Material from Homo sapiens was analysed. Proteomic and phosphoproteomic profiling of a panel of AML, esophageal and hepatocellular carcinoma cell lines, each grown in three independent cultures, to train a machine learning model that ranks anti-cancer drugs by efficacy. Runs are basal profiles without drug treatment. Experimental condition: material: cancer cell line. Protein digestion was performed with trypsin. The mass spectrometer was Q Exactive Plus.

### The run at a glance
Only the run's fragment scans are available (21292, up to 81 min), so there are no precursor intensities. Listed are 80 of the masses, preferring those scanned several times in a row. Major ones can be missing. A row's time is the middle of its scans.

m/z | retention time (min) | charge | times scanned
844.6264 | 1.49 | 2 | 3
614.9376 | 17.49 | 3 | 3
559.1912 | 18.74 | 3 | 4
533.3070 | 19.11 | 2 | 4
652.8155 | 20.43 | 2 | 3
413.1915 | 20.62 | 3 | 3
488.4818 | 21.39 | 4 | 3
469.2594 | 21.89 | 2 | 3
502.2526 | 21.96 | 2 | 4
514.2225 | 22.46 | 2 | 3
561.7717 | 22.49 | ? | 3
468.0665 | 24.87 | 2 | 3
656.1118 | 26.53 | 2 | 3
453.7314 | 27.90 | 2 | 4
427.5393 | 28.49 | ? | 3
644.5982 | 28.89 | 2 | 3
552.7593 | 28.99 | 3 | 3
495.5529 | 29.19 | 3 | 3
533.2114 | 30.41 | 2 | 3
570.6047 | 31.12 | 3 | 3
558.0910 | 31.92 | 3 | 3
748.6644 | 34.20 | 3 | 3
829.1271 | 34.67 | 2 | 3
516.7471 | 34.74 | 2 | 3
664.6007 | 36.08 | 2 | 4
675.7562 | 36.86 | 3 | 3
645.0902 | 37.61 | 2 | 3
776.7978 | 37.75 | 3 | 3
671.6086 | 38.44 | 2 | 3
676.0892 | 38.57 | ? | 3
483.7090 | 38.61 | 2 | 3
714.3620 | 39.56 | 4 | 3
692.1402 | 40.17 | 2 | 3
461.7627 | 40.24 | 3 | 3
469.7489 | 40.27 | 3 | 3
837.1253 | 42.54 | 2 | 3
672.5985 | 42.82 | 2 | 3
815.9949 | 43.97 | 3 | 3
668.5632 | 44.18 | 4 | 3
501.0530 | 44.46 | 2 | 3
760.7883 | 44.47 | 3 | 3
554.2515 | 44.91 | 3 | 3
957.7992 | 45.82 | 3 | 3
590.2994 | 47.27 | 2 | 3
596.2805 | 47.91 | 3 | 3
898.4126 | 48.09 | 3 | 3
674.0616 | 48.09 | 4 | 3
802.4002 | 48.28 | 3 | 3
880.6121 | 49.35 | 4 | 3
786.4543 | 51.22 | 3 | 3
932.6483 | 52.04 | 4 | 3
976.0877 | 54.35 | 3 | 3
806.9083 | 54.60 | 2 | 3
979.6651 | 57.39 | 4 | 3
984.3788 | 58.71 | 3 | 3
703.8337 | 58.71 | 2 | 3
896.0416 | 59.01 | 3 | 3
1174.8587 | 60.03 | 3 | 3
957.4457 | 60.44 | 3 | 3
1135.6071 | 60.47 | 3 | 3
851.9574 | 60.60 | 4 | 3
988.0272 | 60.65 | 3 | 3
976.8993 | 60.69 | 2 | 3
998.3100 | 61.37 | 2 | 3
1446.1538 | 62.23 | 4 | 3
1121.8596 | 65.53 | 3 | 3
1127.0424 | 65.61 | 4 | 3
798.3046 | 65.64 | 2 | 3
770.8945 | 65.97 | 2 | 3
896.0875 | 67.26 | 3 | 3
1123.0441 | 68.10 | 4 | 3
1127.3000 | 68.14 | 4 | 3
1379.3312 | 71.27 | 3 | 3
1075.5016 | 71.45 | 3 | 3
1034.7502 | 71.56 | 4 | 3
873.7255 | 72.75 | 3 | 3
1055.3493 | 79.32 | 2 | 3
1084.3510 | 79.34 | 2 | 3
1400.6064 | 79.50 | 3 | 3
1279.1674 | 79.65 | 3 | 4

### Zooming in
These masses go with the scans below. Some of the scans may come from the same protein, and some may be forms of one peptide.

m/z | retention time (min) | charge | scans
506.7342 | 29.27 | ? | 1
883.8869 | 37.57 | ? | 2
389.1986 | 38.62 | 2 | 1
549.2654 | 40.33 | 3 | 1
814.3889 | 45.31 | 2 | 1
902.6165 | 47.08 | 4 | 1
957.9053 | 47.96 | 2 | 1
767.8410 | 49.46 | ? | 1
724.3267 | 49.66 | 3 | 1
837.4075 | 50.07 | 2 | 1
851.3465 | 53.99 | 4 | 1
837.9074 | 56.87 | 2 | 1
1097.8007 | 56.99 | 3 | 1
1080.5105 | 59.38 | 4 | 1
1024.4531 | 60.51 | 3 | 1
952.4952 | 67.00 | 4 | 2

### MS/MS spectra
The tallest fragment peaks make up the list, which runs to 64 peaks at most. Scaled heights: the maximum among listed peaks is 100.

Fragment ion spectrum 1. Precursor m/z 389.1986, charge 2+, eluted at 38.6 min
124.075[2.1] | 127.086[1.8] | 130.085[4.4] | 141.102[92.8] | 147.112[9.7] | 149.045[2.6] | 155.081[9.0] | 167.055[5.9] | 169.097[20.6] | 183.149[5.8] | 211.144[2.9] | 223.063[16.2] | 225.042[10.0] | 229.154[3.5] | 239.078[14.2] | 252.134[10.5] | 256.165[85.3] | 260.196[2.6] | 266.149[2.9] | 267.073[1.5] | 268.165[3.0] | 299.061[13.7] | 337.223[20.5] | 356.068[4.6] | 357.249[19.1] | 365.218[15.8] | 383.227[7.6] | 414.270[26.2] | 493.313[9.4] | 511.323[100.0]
First choice: S(ph)VPGPLK (99%)
Protein: Serine/threonine-protein kinase 4 (STK4, Q13043)
Fragment assignments:
int(PG-CO) 127.086
y(1)-NH3 130.085
y(1) 147.112
int(PG) 155.081
b(2)-H3PO4 169.097
int(PL-CO) 183.149
int(PL) 211.144
a(2) 239.078
int(PGP) 252.134
y(5)++ 256.165
y(2) 260.196
b(3)-H3PO4 266.149
b(2) 267.073
int(GPL) 268.165
y(3) 357.249
int(PGPL) 365.218
y(4) 414.270
y(5) 511.323

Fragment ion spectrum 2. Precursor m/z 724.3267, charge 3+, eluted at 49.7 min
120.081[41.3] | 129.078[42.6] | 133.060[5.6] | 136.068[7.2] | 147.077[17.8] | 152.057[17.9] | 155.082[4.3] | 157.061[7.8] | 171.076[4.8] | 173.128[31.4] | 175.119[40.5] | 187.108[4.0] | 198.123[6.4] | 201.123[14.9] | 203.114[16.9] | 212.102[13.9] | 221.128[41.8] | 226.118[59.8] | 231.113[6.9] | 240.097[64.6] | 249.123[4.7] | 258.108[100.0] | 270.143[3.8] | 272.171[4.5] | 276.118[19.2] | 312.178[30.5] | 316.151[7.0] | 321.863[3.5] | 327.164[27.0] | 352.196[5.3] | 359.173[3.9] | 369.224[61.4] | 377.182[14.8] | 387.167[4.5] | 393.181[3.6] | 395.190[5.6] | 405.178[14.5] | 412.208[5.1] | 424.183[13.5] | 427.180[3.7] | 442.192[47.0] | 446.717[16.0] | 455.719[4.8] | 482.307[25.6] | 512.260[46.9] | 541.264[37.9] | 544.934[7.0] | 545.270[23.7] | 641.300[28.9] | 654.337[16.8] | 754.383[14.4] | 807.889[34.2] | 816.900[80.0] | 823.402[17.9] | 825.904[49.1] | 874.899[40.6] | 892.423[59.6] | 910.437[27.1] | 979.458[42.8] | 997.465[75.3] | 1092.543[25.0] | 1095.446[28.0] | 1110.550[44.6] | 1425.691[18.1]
First choice: SSTFPQTDVLSSS(ph)LEAEHR (95%)
Protein: Vasculin (GPBP1, Q86WP2)
Fragment assignments:
imm F 120.081
a(2) 147.077
b(2)-H2O 157.061
int(LS-CO) 173.128
y(1) 175.119
int(PQ-CO) 198.123
int(LS) 201.123
int(TF-CO) 221.128
int(PQ) 226.118
int(TF-H2O) 231.113
int(TF) 249.123
b(3)-H2O 258.108
b(3) 276.118
y(2) 312.178
int(TDV) 316.151
int(PQT) 327.164
b(4)-H2O 405.178
y(7)-H3PO4++ 412.208
int(PQTD) 442.192
y(8)-H3PO4++ 455.719
y(4) 512.260
int(PQTDV) 541.264
y(5) 641.300
y(6) 754.383
y(7)-H3PO4 823.402
y(15)-H3PO4++ 825.904
y(15)++ 874.899
y(8)-H3PO4 910.437
y(9)-H3PO4 997.465
y(9) 1095.446
y(10)-H3PO4 1110.550
y(13)-H3PO4 1425.691

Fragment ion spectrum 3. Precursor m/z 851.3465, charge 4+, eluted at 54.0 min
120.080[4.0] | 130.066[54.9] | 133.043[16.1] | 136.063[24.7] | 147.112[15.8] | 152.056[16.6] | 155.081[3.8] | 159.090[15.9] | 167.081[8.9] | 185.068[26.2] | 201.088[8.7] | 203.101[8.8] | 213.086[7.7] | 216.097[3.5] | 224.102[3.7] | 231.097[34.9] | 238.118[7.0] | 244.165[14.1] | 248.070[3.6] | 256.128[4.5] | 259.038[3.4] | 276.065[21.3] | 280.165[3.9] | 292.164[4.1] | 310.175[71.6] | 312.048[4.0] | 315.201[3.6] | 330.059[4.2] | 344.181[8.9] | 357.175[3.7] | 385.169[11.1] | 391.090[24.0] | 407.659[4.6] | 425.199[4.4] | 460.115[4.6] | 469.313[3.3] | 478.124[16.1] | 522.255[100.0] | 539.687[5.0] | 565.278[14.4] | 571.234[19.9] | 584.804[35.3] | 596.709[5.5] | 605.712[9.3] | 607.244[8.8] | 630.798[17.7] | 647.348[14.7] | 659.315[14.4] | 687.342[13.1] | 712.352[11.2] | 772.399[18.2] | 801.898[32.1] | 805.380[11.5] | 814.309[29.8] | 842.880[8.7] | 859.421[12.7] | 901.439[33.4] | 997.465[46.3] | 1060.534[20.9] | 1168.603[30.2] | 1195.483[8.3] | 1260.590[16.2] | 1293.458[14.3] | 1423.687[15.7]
First choice: C(cam)DDSPRT(ph)PSNTPSAEADWS(ph)PGLELHPDYK (55%); else C(cam)DDS(ph)PRTPSNTPSAEADWS(ph)PGLELHPDYK (40%)
Positional isomers that this scan does not fully resolve.
Protein: Deoxynucleoside triphosphate triphosphohydrolase SAMHD1 (SAMHD1, Q9Y3Z3)
Fragment assignments under the best match:
a(1) 133.043
y(1) 147.112
int(PG) 155.081
imm W 159.090
int(AE) 201.088
int(PD) 213.086
int(NT) 216.097
int(PSA-H2O) 238.118
a(2) 248.070
int(PSA) 256.128
b(2) 276.065
y(2)-H2O 292.164
y(2) 310.175
int(TPSA) 357.175
int(PSAE) 385.169
b(3) 391.090
b(7)-H3PO4++ 407.659
y(3) 425.199
b(4)-H2O 460.115
b(4) 478.124
y(4) 522.255
b(9)-H2O++ 539.687
int(PSAEAD) 571.234
y(10)++ 584.804
b(10)-H2O++ 596.709
b(10)++ 605.712
b(11)-H3PO4++ 607.244
int(PGLELH) 647.348
y(5) 659.315
y(12)-H3PO4++ 712.352
y(6) 772.399
y(14)-H3PO4++ 805.380
b(7)-H3PO4 814.309
y(7) 901.439
y(18)-H3PO4++ 997.465
y(10) 1168.603
b(11)-H2O 1293.458
y(12)-H3PO4 1423.687

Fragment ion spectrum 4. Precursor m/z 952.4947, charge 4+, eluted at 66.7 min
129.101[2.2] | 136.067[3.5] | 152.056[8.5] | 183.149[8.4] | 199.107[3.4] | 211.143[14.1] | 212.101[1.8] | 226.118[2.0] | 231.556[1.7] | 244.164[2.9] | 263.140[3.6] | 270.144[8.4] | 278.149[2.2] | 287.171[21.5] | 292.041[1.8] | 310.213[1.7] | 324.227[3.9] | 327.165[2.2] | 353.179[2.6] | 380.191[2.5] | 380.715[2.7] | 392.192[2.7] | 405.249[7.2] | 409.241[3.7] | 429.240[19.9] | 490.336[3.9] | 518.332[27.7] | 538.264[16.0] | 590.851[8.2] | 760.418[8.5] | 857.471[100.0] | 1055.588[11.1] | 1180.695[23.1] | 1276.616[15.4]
First choice: ASPAT(ph)QPPPLLPPSATGPDATVGGPAPTPLLPPSATASVK (25%); else AS(ph)PATQPPPLLPPSATGPDATVGGPAPTPLLPPSATASVK (15%); else ASPATQPPPLLPPS(ph)ATGPDATVGGPAPTPLLPPSATASVK (5%); else ASPATQPPPLLPPSATGPDATVGGPAPT(ph)PLLPPSATASVK (5%)
Positional isomers that this scan does not fully resolve.
Protein: KH domain-containing, RNA-binding, signal transduction-associated protein 1 (KHDRBS1, Q07666), if the peptide is right
Fragment assignments under the best match:
y(1)-H2O 129.101
int(PL-CO) 183.149
int(PT) 199.107
int(PL) 211.143
int(GGP) 212.101
int(QP) 226.118
int(APT) 270.144
int(PLL) 324.227
b(4) 327.165
int(PPSA) 353.179
y(8)++ 380.715
int(PPPL) 405.249
y(9)++ 429.240
int(PPPLL) 518.332
b(6)-H3PO4 538.264
y(12)++ 590.851
y(8) 760.418
y(9) 857.471
b(11)-H3PO4 1055.588
y(12) 1180.695

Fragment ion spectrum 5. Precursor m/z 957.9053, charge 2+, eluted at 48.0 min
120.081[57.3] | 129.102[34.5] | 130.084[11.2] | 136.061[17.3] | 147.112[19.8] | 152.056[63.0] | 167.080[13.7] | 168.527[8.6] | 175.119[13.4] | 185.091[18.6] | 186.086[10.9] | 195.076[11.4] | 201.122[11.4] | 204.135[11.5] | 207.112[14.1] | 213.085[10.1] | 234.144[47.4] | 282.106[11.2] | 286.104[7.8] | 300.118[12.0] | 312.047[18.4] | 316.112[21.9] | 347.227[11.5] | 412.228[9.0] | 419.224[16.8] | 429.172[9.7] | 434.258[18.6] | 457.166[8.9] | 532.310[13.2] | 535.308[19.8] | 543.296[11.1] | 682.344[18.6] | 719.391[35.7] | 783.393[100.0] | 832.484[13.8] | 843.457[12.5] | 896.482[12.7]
First choice: ETSFGSS(ph)ENITM(ox)TSLSK (50%); else ETSFGS(ph)SENITM(ox)TSLSK (30%); else ETS(ph)FGSSENITM(ox)TSLSK (10%)
Positional isomers that this scan does not fully resolve.
Protein: Synergin gamma (SYNRG, Q9UMZ2)
Fragment assignments under the best match:
imm F 120.081
y(1)-H2O 129.102
y(1)-NH3 130.084
y(1) 147.112
int(SL) 201.122
b(2)-H2O 213.085
y(2) 234.144
b(3)-H2O 300.118
y(3) 347.227
y(4) 434.258
y(5) 535.308
y(6) 682.344
y(7)-CH4SO 719.391
y(7) 783.393
y(8) 896.482

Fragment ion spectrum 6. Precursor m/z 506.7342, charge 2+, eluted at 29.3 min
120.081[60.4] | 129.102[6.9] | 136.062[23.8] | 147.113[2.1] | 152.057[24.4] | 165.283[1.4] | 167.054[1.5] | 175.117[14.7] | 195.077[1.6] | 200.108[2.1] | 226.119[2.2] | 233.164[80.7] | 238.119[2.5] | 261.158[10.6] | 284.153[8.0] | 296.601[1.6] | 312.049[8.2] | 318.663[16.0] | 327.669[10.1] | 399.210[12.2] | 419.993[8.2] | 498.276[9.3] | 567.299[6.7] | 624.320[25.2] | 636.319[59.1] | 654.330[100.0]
First choice: FISS(ph)VHSR (98%)
Protein: TLR adapter interacting with SLC15A4 on the lysosome (TASL, Q9HAI6)
Fragment assignments:
imm F 120.081
y(1) 175.117
a(2) 233.164
b(2) 261.158
y(5)-H3PO4++ 284.153
y(6)-H3PO4++ 327.669
y(3) 399.210
y(4) 498.276
y(5)-H3PO4 567.299
y(6)-H3PO4 654.330

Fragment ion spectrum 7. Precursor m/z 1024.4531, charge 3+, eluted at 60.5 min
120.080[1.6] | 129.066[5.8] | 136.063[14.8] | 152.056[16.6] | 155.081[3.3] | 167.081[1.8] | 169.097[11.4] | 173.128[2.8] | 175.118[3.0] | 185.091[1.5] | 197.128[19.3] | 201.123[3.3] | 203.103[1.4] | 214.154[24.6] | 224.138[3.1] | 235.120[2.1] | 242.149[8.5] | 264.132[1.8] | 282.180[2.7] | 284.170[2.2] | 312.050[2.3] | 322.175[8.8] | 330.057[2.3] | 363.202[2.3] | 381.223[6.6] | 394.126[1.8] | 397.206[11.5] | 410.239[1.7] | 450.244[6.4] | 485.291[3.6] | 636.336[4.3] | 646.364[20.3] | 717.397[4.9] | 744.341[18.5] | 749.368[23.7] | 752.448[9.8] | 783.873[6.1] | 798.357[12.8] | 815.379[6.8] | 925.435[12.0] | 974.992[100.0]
First choice: QLPALDGSLMGPES(ph)PPAQEEEAPVS(ph)PHK (60%); else QLPALDGS(ph)LMGPESPPAQEEEAPVS(ph)PHK (30%)
Positional isomers that this scan does not fully resolve.
Protein: Protein KRI1 homolog (KRI1, Q8N9T8)
Fragment assignments under the best match:
a(2) 214.154
b(2)-H2O 224.138
b(2) 242.149
int(LPA) 282.180
y(2) 284.170
b(3)-NH3 322.175
y(3) 381.223
int(PALD) 397.206
b(4) 410.239
y(4)-H3PO4 450.244
y(6)-H3PO4 646.364
y(7)-H3PO4 717.397
y(6) 744.341
y(14)-H3PO4++ 749.368
y(14)++ 798.357
y(7) 815.379

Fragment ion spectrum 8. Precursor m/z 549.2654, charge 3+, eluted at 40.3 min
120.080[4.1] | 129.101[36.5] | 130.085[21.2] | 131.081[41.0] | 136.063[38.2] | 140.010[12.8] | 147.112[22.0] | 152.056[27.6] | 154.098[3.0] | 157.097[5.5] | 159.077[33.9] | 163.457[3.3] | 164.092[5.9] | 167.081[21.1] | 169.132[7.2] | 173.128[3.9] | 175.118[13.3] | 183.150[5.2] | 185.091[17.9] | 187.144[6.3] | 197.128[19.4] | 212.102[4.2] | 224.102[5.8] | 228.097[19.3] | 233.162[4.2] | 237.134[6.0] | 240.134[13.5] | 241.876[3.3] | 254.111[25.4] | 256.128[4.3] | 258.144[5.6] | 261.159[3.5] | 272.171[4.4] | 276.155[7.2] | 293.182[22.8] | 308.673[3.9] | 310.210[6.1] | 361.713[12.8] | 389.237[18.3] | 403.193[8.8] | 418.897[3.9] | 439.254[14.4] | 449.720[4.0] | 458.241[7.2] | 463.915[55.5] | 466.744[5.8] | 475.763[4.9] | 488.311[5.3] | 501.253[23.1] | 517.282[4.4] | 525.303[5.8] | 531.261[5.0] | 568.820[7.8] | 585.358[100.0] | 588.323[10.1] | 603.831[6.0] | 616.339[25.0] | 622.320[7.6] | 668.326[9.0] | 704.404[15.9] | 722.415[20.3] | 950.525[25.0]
First choice: SAS(ph)PSSVEVHPVLEK (95%)
Protein: YTH domain-containing family protein 3 (YTHDF3, Q7Z739)
Fragment assignments:
y(1)-H2O 129.101
y(1)-NH3 130.085
a(2) 131.081
y(1) 147.112
int(PS-CO) 157.097
b(2) 159.077
int(PS-H2O) 167.081
int(PV-CO) 169.132
int(PS) 185.091
int(PV) 197.128
b(3)-H3PO4 228.097
int(VH) 237.134
y(2)-H2O 258.144
y(2) 276.155
y(5)++ 293.182
int(PVL) 310.210
y(6)++ 361.713
y(3) 389.237
int(PVLE) 439.254
y(8)++ 475.763
y(4) 488.311
y(9)++ 525.303
y(10)++ 568.820
y(5) 585.358
y(11)-NH3++ 603.831
y(6)-H2O 704.404
y(6) 722.415
y(8) 950.525

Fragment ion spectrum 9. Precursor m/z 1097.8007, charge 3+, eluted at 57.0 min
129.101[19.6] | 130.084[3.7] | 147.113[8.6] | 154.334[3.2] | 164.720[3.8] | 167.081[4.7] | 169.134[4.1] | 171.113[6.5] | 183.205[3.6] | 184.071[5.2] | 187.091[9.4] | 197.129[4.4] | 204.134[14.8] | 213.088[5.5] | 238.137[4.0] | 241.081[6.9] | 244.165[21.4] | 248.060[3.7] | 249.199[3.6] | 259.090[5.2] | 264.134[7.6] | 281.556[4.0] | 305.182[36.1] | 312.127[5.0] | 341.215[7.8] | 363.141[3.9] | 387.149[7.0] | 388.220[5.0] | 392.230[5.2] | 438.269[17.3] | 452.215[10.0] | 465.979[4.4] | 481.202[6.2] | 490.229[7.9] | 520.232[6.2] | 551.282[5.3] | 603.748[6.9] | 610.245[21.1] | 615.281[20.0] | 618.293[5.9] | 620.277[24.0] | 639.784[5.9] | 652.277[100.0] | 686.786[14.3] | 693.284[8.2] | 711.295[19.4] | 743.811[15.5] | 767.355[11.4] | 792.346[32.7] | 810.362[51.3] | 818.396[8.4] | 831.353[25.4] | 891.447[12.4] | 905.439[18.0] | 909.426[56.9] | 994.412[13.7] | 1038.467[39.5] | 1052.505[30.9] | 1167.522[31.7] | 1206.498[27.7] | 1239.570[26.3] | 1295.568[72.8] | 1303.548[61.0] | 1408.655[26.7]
First choice: DIDHETVVEEQIIGENS(ph)PPDYSEYM(ox)TGK (99%)
Protein: Transcriptional repressor protein YY1 (YY1, P25490)
Fragment assignments:
y(1)-H2O 129.101
y(1)-NH3 130.084
y(1) 147.113
int(IG) 171.113
y(2) 204.134
int(PD) 213.088
int(EE-H2O) 241.081
int(EE) 259.090
y(3) 305.182
int(EEQ) 387.149
y(4)-CH4SO 388.220
y(4) 452.215
b(4) 481.202
y(5)-CH4SO 551.282
y(10)++ 603.748
b(5) 610.245
y(5) 615.281
y(11)-CH4SO++ 620.277
b(11)-NH3++ 639.784
y(11)++ 652.277
y(12)-H3PO4++ 686.786
b(6)-H2O 693.284
b(6) 711.295
y(13)-H3PO4++ 743.811
y(7)-CH4SO 767.355
b(7)-H2O 792.346
b(7) 810.362
y(7) 831.353
b(8) 909.426
y(8) 994.412
b(9) 1038.467
b(10) 1167.522
y(10) 1206.498
b(11) 1295.568
y(11) 1303.548
b(12) 1408.655

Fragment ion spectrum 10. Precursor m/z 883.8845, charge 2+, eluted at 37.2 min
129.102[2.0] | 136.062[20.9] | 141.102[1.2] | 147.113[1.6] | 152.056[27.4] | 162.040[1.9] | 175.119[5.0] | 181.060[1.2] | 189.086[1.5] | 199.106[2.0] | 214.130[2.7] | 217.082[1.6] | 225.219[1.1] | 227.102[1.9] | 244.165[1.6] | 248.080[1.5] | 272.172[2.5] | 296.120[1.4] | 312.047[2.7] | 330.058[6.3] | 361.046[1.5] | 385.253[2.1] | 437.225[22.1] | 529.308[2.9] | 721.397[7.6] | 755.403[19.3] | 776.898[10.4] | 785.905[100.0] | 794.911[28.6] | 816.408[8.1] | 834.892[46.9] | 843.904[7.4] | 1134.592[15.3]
First choice: GRGPS(ph)PAAAS(ph)PEGSPLR (90%)
Protein: GEM-interacting protein (GMIP, Q9P107)
Fragment assignments:
y(1) 175.119
b(2) 214.130
y(3) 385.253
b(5)-H3PO4 437.225
y(5) 529.308
y(7) 755.403
p-H3PO4++ 834.892
y(12)-H3PO4 1134.592

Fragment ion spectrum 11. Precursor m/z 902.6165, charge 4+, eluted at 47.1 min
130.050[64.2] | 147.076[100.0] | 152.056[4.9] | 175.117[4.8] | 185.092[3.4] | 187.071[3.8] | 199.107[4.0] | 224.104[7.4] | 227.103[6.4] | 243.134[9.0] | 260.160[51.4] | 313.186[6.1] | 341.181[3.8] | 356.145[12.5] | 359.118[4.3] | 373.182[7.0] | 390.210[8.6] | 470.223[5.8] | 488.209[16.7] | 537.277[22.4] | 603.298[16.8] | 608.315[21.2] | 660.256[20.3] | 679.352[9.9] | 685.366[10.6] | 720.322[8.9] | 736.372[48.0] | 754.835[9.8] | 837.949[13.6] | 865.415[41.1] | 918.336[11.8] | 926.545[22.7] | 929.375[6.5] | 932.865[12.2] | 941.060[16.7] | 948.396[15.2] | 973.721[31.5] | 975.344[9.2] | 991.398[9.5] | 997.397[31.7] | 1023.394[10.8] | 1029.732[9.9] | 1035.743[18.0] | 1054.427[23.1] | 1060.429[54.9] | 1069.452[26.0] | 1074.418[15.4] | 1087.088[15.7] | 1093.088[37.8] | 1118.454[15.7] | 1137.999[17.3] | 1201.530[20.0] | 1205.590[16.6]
First choice: TRDDGDEEGLLTHS(ph)EEELEHSQDTDADDGALQ (90%); else TRDDGDEEGLLT(ph)HSEEELEHSQDTDADDGALQ (10%)
Positional isomers that this scan does not fully resolve.
Protein: RNA-binding protein Raly (RALY, Q9UKM9)
Fragment assignments under the best match:
y(1)-NH3 130.050
y(1) 147.076
int(EG) 187.071
y(2)-NH3 243.134
y(2) 260.160
y(3)-H2O 313.186
int(ADDG) 359.118
b(3) 373.182
b(4) 488.209
b(6) 660.256
b(13)++ 720.322
b(14)-H3PO4++ 754.835
b(8) 918.336
b(16)++ 932.865
b(17)-H3PO4++ 948.396
b(25)+++ 973.721
b(27)+++ 1035.743
b(19)-H3PO4++ 1069.452
b(29)+++ 1093.088
b(19)++ 1118.454
b(20)-H3PO4++ 1137.999
b(11) 1201.530

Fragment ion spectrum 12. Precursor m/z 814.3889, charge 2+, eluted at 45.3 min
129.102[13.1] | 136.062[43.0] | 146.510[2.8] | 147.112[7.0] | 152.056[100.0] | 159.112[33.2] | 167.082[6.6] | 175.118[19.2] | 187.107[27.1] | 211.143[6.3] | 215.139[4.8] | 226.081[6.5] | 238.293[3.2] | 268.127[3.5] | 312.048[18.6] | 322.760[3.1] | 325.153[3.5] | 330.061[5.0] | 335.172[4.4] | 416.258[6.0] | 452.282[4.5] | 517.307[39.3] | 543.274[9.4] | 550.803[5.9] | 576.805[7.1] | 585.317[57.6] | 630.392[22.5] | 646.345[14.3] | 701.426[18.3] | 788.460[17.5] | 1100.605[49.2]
First choice: SVSSS(ph)PTNSAITQLR (90%)
Protein: Zinc finger E-box-binding homeobox 2 (ZEB2, O60315)
Fragment assignments:
a(2) 159.112
y(1) 175.118
b(2) 187.107
int(IT) 215.139
y(3) 416.258
y(4) 517.307
y(10)++ 550.803
y(11)-H3PO4++ 585.317
y(5) 630.392
y(6) 701.426
y(7) 788.460
y(10) 1100.605

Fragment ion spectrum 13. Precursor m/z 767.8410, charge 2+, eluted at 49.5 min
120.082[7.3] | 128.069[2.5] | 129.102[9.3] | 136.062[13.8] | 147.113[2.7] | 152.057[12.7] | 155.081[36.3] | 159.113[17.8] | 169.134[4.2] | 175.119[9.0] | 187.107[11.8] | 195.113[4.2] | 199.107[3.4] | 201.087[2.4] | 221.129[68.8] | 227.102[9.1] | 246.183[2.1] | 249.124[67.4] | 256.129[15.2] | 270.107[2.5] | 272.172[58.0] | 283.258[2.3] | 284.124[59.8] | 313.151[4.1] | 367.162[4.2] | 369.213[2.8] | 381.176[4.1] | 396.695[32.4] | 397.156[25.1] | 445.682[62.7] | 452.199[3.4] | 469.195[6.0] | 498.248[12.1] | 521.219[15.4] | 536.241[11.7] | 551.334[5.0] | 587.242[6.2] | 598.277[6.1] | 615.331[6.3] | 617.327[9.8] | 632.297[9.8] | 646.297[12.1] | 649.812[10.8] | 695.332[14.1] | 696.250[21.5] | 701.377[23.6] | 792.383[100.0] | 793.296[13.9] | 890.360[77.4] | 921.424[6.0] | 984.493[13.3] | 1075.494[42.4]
First choice: TFLPGEPPPC(cam)S(ph)PR (99%)
Protein: BAH and coiled-coil domain-containing protein 1 (BAHCC1, Q9P281)
Fragment assignments:
imm F 120.082
int(PG) 155.081
y(1) 175.119
int(PP) 195.113
int(EP-CO) 199.107
a(2) 221.129
int(EP) 227.102
b(2) 249.124
y(2) 272.172
int(PGE) 284.124
int(PGEP) 381.176
y(7)-H3PO4++ 396.695
y(6)++ 397.156
y(7)++ 445.682
int(PPPC(cam)) 452.199
y(10)++ 587.242
y(5)-H3PO4 598.277
y(6)-H3PO4 695.332
y(5) 696.250
y(7)-H3PO4 792.383
y(7) 890.360
y(8)-H3PO4 921.424
y(10)-H3PO4 1075.494

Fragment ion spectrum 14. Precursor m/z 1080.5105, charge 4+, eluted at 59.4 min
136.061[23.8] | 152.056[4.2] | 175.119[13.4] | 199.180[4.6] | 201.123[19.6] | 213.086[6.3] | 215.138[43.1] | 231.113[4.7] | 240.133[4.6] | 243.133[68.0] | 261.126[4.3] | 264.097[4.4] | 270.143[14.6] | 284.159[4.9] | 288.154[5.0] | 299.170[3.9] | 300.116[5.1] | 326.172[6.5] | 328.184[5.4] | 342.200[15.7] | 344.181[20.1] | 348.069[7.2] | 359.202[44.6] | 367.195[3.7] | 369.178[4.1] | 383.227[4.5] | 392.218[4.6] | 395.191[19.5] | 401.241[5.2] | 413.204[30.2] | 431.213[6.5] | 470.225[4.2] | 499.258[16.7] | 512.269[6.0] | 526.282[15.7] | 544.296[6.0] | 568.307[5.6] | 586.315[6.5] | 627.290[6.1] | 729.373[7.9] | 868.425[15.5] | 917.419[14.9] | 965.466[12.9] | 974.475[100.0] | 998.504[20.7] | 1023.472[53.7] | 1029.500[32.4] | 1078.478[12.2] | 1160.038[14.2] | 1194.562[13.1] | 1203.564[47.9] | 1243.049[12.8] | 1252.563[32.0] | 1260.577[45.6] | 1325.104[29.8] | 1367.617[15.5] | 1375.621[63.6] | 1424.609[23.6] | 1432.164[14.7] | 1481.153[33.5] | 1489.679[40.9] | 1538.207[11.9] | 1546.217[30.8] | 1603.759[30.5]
First choice: IETSIGQSTVIIDLTEDSNEQPDSLVDHNKLNSEAS(ph)PSR (85%)
Protein: Chromatin assembly factor 1 subunit A (CHAF1A, Q13111)
Fragment assignments:
y(1) 175.119
int(SI) 201.123
int(PD) 213.086
a(2) 215.138
b(2) 243.133
int(STV-H2O) 270.143
int(STV) 288.154
int(IGQ) 299.170
int(PDS) 300.116
b(3)-H2O 326.172
int(LVD) 328.184
int(IID) 342.200
b(3) 344.181
y(3) 359.202
int(STVI) 401.241
b(4)-H2O 413.204
b(4) 431.213
y(5)-H3PO4 499.258
int(PDSLV) 512.269
b(5)-H2O 526.282
b(5) 544.296
b(7) 729.373
y(16)-H3PO4++ 868.425
y(16)++ 917.419
y(18)-H3PO4++ 974.475
b(10)-H2O 998.504
y(18)++ 1023.472
y(19)-H2O++ 1078.478
y(21)-H3PO4++ 1160.038
y(22)-H3PO4++ 1203.564
y(22)++ 1252.563

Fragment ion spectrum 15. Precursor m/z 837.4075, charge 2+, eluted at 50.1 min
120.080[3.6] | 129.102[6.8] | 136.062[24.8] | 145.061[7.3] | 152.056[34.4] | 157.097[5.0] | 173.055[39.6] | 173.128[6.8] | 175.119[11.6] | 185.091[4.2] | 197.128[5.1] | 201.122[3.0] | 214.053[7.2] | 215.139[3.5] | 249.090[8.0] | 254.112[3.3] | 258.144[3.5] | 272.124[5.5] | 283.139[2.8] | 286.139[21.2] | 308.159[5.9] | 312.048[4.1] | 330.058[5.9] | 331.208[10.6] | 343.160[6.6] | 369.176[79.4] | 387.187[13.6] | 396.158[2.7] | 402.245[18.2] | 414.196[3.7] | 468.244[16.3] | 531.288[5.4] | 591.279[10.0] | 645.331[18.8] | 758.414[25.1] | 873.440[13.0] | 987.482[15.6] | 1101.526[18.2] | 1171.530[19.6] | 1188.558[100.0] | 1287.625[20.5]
First choice: (carb)-ELTVSNNDINEAGVR (90%)
Protein: Ribonuclease inhibitor (RNH1, P13489)
Fragment assignments:
int(GV-CO) 129.102
a(1) 145.061
int(GV) 157.097
b(1) 173.055
int(TV-CO) 173.128
y(1) 175.119
int(LT-H2O) 197.128
int(TV) 201.122
int(LT) 215.139
a(2) 258.144
b(2) 286.139
y(3) 331.208
int(NDI) 343.160
b(3)-H2O 369.176
b(3) 387.187
y(4) 402.245
b(4)-H2O 468.244
y(5) 531.288
y(6) 645.331
y(7) 758.414
y(8) 873.440
y(9) 987.482
y(10) 1101.526
y(11)-NH3 1171.530
y(11) 1188.558
y(12) 1287.625

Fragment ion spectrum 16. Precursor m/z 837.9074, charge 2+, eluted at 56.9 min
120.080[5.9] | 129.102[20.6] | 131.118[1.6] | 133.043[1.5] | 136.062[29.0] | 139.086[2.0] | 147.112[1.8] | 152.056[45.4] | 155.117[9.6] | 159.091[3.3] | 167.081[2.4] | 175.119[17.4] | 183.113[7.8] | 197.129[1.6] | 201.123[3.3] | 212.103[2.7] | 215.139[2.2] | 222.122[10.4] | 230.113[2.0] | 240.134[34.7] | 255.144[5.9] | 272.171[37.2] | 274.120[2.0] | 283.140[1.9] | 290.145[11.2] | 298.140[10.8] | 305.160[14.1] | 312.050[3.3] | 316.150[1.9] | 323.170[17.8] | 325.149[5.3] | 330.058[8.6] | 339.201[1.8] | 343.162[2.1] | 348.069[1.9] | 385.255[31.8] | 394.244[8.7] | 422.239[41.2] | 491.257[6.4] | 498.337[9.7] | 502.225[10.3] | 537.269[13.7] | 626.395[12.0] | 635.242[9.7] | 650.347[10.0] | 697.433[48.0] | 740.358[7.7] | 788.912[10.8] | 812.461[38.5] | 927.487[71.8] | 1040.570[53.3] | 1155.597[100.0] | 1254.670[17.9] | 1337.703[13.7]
First choice: (pyro)-QKT(ph)VDIDDAQILPR (99%)
Protein: Ral GTPase-activating protein subunit alpha-1 (RALGAPA1, Q6GYQ0)
Fragment assignments:
y(1) 175.119
b(2)-H2O 222.122
b(2) 240.134
y(2)-NH3 255.144
y(2) 272.171
b(3)-H3PO4 323.170
y(3) 385.255
b(4)-H3PO4 422.239
y(4) 498.337
b(5)-H3PO4 537.269
y(5) 626.395
b(5) 635.242
b(6)-H3PO4 650.347
y(6) 697.433
p-H3PO4++ 788.912
y(7) 812.461
y(8) 927.487
y(9) 1040.570
y(10) 1155.597
y(11) 1254.670
y(12)-H3PO4 1337.703

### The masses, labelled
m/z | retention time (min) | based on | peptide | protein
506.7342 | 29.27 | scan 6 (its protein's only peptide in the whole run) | FISS(ph)VHSR | TASL (rests on one peptide)
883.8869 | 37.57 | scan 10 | GRGPS(ph)PAAAS(ph)PEGSPLR | GMIP
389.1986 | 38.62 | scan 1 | S(ph)VPGPLK | STK4
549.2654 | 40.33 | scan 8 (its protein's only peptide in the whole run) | SAS(ph)PSSVEVHPVLEK | YTHDF3 (rests on one peptide)
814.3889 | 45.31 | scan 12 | SVSSS(ph)PTNSAITQLR | ZEB2
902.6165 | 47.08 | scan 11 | TRDDGDEEGLLTHS(ph)EEELEHSQDTDADDGALQ (site uncertain) | RALY
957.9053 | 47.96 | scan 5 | ETSFGSS(ph)ENITM(ox)TSLSK (site uncertain) | SYNRG
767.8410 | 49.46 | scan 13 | TFLPGEPPPC(cam)S(ph)PR | BAHCC1
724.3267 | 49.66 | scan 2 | SSTFPQTDVLSSS(ph)LEAEHR | GPBP1
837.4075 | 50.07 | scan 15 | (carb)-ELTVSNNDINEAGVR | RNH1
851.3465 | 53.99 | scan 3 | C(cam)DDSPRT(ph)PSNTPSAEADWS(ph)PGLELHPDYK (site uncertain) | SAMHD1
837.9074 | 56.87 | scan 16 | (pyro)-QKT(ph)VDIDDAQILPR | RALGAPA1
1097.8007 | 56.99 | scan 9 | DIDHETVVEEQIIGENS(ph)PPDYSEYM(ox)TGK | YY1
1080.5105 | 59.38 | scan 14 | IETSIGQSTVIIDLTEDSNEQPDSLVDHNKLNSEAS(ph)PSR | CHAF1A
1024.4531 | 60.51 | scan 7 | QLPALDGSLMGPES(ph)PPAQEEEAPVS(ph)PHK (site uncertain) | KRI1
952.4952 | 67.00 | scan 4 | ASPAT(ph)QPPPLLPPSATGPDATVGGPAPTPLLPPSATASVK (only a guess) | KHDRBS1, if the peptide is right